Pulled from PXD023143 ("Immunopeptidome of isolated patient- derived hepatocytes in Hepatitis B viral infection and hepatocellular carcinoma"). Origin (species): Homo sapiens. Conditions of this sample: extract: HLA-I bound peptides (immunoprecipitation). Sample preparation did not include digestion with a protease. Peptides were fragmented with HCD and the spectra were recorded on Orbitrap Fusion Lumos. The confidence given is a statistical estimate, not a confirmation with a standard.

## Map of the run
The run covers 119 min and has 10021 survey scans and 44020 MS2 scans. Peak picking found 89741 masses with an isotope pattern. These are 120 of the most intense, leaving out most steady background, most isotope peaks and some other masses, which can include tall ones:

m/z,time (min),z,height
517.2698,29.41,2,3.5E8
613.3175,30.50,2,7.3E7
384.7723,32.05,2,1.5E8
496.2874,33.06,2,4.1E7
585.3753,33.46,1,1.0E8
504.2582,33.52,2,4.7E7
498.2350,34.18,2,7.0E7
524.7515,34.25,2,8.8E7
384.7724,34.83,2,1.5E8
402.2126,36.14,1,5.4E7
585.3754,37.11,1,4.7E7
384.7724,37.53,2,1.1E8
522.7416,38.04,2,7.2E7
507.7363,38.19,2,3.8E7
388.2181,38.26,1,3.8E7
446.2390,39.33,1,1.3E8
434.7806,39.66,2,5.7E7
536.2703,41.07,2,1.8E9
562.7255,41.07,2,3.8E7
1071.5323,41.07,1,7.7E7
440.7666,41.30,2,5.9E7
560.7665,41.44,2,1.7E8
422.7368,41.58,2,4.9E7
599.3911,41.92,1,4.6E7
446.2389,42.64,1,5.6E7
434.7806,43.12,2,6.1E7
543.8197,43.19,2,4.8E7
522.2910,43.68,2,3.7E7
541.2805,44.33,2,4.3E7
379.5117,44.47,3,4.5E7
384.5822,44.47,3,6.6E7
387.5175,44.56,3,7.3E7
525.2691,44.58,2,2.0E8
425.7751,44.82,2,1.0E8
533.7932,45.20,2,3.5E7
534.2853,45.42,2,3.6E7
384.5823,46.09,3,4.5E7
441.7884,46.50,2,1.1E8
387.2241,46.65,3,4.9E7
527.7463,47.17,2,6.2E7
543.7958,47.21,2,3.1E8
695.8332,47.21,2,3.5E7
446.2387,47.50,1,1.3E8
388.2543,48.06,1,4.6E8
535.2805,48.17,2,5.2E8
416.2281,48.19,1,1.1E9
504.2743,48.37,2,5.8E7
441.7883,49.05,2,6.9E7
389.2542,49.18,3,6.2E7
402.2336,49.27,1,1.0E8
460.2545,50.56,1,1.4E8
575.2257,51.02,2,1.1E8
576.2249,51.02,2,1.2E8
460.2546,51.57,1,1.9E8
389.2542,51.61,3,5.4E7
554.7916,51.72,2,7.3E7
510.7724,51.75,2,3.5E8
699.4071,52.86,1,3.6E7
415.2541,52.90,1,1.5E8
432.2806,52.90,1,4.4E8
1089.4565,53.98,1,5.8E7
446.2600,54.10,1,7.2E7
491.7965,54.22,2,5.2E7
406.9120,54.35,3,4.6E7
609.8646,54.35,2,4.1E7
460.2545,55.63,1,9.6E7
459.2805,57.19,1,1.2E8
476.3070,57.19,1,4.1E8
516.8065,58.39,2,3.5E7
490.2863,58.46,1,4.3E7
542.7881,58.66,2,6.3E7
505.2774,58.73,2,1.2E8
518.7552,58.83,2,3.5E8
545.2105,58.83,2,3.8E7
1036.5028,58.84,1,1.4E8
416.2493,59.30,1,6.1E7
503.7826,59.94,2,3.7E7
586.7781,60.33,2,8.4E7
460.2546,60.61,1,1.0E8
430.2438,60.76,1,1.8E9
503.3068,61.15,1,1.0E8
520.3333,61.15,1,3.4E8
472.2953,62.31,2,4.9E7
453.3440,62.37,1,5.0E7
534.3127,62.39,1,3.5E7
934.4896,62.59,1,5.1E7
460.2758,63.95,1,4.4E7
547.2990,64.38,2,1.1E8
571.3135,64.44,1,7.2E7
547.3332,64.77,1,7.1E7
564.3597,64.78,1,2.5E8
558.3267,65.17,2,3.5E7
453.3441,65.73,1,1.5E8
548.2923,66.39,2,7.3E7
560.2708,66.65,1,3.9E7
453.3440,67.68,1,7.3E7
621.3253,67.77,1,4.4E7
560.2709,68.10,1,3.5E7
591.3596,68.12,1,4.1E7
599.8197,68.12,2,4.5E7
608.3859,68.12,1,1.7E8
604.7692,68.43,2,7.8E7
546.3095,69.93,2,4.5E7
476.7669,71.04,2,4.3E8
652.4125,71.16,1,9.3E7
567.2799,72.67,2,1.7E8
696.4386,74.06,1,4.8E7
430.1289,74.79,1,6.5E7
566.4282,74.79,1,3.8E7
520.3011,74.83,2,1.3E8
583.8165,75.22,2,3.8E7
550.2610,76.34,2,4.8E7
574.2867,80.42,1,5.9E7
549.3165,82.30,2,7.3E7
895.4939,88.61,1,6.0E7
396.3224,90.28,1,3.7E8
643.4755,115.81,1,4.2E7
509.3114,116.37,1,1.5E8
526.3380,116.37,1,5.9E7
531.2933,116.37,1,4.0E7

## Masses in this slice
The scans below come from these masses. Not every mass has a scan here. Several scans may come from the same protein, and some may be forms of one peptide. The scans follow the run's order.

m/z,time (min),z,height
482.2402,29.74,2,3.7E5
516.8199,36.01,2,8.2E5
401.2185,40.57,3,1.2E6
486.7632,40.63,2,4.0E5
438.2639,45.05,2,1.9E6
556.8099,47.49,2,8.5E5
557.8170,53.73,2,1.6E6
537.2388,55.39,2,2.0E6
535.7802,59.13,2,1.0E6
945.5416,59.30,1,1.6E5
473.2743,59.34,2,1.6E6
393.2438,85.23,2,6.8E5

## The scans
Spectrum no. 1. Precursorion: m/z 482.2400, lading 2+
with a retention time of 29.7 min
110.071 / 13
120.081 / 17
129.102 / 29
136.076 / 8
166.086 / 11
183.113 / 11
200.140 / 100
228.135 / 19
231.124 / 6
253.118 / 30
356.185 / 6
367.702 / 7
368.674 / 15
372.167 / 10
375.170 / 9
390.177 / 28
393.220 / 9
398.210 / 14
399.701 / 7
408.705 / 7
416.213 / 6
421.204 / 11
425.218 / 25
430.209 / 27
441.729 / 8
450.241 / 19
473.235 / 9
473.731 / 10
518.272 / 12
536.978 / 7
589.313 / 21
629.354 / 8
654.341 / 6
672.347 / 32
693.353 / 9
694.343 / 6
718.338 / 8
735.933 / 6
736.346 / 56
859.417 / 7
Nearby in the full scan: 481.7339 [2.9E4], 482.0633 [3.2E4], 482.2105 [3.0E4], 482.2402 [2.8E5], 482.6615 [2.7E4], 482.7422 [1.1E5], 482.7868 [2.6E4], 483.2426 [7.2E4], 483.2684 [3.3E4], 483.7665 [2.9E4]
Identified fragments: 110.071 Imm-H, 120.081 Imm-F, 166.086 y1, 200.140 a2, 228.135 b2, 253.118 y2, 356.185 b6++, 368.674 y6++, 372.167 y3-H2O, 375.170 b3, 390.177 y3, 393.220 y7-CH4SO++, 399.701 b7++, 416.213 y7-H2O++, 425.218 y7++, 450.241 prec-CH4SO++, 473.235 prec-H2O++, 473.731 prec-NH3++, 518.272 y4, 589.313 y5, 672.347 y6-CH4SO, 693.353 b6-H2O, 718.338 y6-H2O, 736.346 y6
Peptide: NLM[Oxidation]AKHSF (prob. 99%)

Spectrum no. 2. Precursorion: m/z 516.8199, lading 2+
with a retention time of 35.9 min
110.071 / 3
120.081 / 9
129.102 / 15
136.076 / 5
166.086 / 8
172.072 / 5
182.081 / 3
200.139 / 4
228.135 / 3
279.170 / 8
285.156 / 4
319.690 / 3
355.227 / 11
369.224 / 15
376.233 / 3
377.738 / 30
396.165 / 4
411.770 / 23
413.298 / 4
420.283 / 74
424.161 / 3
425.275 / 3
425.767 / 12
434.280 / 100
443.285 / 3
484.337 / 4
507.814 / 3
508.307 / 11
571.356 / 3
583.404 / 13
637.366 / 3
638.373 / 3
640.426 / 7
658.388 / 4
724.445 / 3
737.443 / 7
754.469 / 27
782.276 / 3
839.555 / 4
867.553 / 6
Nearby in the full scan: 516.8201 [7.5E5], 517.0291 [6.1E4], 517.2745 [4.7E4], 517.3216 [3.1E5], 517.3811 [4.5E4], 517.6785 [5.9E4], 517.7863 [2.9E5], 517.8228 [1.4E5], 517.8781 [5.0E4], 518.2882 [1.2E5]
Identified fragments: 120.081 Imm-F, 166.086 y1, 172.072 int. GN, 200.139 int. KA, 228.135 int. NI, 279.170 y2, 285.156 int. GNI, 369.224 b7-NH3++, 377.738 b7++, 413.298 b3, 425.275 b8-H2O++, 425.767 b8-NH3++, 434.280 b8++, 484.337 b4, 507.814 prec-H2O++, 508.307 prec-NH3++, 583.404 b5, 640.426 b6, 737.443 b7-NH3, 754.469 b7, 839.555 a8, 867.553 b8
Peptide: RKKAVGNIF (prob. 99%)

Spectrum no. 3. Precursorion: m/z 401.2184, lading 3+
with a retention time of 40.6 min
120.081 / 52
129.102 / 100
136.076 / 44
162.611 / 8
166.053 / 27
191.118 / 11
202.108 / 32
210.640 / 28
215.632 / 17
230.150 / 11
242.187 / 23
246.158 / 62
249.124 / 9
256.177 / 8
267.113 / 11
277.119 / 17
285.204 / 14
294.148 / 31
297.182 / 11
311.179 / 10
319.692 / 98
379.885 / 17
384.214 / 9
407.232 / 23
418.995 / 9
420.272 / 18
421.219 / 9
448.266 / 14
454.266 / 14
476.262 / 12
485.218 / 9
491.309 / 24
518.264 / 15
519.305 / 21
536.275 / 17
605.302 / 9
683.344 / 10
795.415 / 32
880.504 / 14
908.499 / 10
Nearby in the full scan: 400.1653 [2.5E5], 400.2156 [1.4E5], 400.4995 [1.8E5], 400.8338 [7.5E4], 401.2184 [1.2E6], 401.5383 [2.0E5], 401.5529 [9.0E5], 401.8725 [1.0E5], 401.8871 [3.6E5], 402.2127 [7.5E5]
Identified fragments: 120.081 Imm-F, 136.076 Imm-Y, 166.053 y1, 215.632 b3-H2O++, 230.150 y2-CH4SO, 277.119 y2-NH3, 285.204 b2, 294.148 y2, 379.885 prec-CH4SO+++, 407.232 y3, 420.272 a3, 448.266 b3, 491.309 a4, 518.264 y4-H2O, 519.305 b4, 536.275 y4, 683.344 y5, 795.415 b6, 880.504 a7, 908.499 b7
Peptide: RKYAFELKM[Oxidation] (prob. 99%)

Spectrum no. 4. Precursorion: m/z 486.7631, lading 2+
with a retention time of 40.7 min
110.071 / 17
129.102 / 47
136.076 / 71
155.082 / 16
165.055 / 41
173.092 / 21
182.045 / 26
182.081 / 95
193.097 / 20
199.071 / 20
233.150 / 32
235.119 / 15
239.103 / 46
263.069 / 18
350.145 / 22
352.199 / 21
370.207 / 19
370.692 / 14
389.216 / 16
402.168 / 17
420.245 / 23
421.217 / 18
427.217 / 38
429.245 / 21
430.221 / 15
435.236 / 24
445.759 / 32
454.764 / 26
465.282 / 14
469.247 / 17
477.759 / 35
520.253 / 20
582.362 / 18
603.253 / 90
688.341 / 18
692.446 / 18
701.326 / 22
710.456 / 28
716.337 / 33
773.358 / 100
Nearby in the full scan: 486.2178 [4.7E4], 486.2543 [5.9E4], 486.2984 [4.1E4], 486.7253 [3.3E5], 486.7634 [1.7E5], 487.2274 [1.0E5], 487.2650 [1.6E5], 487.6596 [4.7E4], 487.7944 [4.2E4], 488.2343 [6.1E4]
Identified fragments: 110.071 Imm-H, 199.071 b2-CH4SO, 233.150 y2, 263.069 b2, 352.199 y3-H2O, 370.207 y3, 370.692 b6++, 420.245 y7-H2O++, 421.217 b7++, 429.245 y7++, 454.764 prec-CH4SO++, 465.282 y4-H2O, 477.759 prec-H2O++, 582.362 y5, 692.446 y6-H2O, 710.456 y6
Peptide: DM[Oxidation]KVLHTI (prob. 99%)

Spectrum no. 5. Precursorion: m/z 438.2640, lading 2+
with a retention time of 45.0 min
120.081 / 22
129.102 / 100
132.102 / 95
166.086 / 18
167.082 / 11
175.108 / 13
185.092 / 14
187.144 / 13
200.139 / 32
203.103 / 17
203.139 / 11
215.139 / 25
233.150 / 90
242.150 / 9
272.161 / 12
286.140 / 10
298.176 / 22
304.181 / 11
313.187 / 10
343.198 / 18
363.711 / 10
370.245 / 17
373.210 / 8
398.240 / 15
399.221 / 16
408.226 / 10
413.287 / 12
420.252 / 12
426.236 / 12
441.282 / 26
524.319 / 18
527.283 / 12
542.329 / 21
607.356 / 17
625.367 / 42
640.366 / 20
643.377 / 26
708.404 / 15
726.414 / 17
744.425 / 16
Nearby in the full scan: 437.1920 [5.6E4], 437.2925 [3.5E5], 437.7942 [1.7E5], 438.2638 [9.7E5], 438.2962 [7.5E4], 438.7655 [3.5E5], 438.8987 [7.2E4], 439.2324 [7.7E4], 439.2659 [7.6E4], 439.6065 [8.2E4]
Identified fragments: 132.102 y1, 175.108 int. TT-CO, 185.092 int. TT-H2O, 200.139 b2, 203.103 int. TT, 215.139 y2-H2O, 233.150 y2, 242.150 int. AGI, 272.161 int. GIT, 313.187 b7-H2O++, 343.198 int. AGIT, 363.711 b8-H2O++, 370.245 int. KAGI, 373.210 int. GITT, 413.287 a5, 441.282 b5, 524.319 b6-H2O, 542.329 b6, 625.367 b7-H2O, 643.377 b7, 726.414 b8-H2O, 744.425 b8
Peptide: AKAGITTTL (prob. 50%) or KVVNTTTL (prob. 30%) or AKQLTTTI (prob. 20%)
Another sequence also explains some of the peaks.

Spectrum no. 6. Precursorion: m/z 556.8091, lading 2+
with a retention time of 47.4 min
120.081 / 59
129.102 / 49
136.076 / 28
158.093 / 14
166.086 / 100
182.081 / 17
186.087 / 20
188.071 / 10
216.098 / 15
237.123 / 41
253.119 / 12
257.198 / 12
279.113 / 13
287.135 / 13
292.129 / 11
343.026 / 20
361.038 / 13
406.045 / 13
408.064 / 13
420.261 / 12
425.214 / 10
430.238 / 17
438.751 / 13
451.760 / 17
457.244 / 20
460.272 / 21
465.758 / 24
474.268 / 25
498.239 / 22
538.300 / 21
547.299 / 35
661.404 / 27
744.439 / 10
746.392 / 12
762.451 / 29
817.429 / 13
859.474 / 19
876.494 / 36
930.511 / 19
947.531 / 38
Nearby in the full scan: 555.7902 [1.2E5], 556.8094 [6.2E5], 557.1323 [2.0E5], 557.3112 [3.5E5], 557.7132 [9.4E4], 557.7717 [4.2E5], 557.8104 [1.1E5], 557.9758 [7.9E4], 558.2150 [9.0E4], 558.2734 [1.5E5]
Identified fragments: 120.081 Imm-F, 136.076 Imm-Y, 158.093 int. NA-CO, 166.086 y1, 186.087 int. NA, 216.098 int. TN, 237.123 y2, 257.198 b2, 287.135 int. TNA, 292.129 int. YQ, 420.261 b3, 430.238 b7-NH3++, 438.751 b7++, 457.244 int. QLTN, 465.758 b8-NH3++, 474.268 b8++, 661.404 b5, 744.439 b6-H2O, 762.451 b6, 859.474 b7-NH3, 876.494 b7, 930.511 b8-NH3, 947.531 b8
Peptide: KKYQLTNAF (prob. 99%)

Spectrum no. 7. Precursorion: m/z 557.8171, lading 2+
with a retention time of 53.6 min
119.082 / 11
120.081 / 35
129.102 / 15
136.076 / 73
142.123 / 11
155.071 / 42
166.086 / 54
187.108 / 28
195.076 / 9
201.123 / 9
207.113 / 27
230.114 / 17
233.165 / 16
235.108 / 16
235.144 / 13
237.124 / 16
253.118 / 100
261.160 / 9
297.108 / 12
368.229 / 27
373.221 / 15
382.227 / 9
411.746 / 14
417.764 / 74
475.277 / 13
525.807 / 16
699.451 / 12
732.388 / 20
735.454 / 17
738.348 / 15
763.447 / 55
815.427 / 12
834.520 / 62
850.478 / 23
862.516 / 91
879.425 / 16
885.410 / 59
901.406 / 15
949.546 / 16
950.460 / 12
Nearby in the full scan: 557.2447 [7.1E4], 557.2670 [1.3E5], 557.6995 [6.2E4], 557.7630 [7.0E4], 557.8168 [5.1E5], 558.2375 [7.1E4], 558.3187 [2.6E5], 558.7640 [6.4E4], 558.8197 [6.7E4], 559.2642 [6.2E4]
Identified fragments: 120.081 Imm-F, 136.076 Imm-Y, 166.086 y1, 187.108 int. VS, 235.108 y2-H2O, 253.118 y2, 373.221 b6-H2O++, 382.227 b6++, 475.277 b8++, 735.454 a6, 763.447 b6, 834.520 a7, 862.516 b7, 949.546 b8
Peptide: RKITTYVSF (prob. 90%)

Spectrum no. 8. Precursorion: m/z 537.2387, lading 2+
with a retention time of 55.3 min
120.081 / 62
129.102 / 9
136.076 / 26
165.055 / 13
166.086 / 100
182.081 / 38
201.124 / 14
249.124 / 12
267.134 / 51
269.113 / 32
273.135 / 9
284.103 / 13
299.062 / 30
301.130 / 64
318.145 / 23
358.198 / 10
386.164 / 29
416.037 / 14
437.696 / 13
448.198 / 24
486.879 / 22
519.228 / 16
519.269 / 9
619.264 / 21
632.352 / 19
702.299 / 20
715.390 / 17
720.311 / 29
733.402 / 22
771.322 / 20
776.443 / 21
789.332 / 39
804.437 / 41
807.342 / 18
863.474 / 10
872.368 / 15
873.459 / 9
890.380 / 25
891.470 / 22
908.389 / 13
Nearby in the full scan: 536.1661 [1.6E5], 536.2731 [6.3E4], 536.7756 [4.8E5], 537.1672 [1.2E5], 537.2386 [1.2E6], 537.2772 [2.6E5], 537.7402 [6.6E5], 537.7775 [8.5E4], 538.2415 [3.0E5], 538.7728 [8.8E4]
Identified fragments: 120.081 Imm-F, 136.076 Imm-Y, 166.086 y1, 249.124 y2-H2O, 267.134 y2, 273.135 a2, 301.130 b2, 448.198 b3, 619.264 b5, 702.299 b6-H2O, 720.311 b6, 789.332 b7-H2O, 807.342 b7, 890.380 b8-H2O, 908.389 b8
Peptide: YHFGNTSTF (prob. 99%)
Likely co-fragmented peptide: RQFSITASY, 2+, precursor 536.78. Ions: 182.081 y1, 269.113 y2, 519.269 b4, 632.352 b5, 733.402 b6, 804.437 b7, 891.470 b8

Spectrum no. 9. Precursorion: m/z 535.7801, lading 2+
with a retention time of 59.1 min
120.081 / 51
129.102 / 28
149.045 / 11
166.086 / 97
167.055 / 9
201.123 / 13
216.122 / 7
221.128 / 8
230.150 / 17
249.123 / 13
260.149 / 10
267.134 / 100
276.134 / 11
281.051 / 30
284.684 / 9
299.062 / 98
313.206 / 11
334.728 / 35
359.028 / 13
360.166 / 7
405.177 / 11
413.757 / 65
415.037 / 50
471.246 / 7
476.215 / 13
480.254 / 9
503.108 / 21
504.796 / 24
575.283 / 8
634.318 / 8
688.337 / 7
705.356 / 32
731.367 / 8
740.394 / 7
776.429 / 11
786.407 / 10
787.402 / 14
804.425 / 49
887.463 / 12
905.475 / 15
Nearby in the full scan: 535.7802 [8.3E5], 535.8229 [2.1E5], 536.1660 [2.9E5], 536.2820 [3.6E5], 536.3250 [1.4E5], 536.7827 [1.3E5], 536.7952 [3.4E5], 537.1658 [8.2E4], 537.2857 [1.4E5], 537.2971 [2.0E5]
Identified fragments: 120.081 Imm-F, 166.086 y1, 201.123 int. VT, 230.150 b2, 249.123 y2-H2O, 267.134 y2, 276.134 int. FQ, 405.177 int. FQE, 476.215 int. FQEA, 634.318 b5, 688.337 b6-NH3, 705.356 b6, 776.429 a7, 787.402 b7-NH3, 804.425 b7, 887.463 b8-H2O, 905.475 b8
Peptide: TKFQEAVTF (prob. 99%)

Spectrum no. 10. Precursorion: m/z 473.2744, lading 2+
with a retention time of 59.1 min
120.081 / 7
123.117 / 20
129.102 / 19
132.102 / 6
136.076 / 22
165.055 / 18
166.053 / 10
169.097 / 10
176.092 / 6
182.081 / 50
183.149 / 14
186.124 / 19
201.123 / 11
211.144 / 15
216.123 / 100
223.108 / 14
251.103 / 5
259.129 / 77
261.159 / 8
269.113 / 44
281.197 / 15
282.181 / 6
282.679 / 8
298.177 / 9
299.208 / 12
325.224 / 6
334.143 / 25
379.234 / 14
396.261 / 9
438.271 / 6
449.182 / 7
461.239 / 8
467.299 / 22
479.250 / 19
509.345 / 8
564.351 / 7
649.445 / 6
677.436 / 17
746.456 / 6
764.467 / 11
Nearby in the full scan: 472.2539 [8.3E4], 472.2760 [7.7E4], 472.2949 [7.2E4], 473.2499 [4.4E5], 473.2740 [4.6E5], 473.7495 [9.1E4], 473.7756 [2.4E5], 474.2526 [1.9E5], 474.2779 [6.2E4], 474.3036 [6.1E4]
Identified fragments: 136.076 Imm-Y, 169.097 b2-NH3, 182.081 y1, 183.149 int. LP-CO, 186.124 b2, 201.123 int. LS, 211.144 int. LP, 251.103 y2-H2O, 269.113 y2, 281.197 b3-H2O, 282.181 b3-NH3, 282.679 b6++, 298.177 int. PLS, 299.208 b3, 379.234 b4-NH3, 396.261 b4, 461.239 y4-H2O, 467.299 b5, 479.250 y4, 564.351 b6, 677.436 b7, 746.456 b8-H2O, 764.467 b8
Peptide: GKLPAPLSY (prob. 99%)

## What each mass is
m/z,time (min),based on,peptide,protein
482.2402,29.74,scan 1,NLM[Oxidation]AKHSF,DOCK10
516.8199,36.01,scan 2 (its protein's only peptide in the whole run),RKKAVGNIF,TCIM (rests on one peptide)
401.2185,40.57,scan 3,RKYAFELKM[Oxidation],DOCK10
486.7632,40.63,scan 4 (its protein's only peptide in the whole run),DM[Oxidation]KVLHTI,WIPI2 (rests on one peptide)
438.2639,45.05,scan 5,AKAGITTTL (only a guess),"MCM5, if the peptide is right"
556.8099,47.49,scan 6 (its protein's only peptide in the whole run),KKYQLTNAF,LONP2 (rests on one peptide)
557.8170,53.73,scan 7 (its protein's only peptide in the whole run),RKITTYVSF,USP22 (rests on one peptide)
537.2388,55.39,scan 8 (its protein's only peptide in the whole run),YHFGNTSTF,ADH6 (rests on one peptide)
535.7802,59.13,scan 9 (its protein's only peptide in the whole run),TKFQEAVTF,ZNF227 (or a close relative) (rests on one peptide)
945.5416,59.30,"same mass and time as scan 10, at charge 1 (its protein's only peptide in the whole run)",GKLPAPLSY,UGT2A3 (rests on one peptide)
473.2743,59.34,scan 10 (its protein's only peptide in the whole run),GKLPAPLSY,UGT2A3 (rests on one peptide)
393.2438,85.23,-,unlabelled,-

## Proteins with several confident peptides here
- Scans 1 and 3: 2 peptides of Dedicator of cytokinesis protein 10 (DOCK10, Q96BY6). These scans cover residues 254-262 and 1181-1188 of its 2186 residues.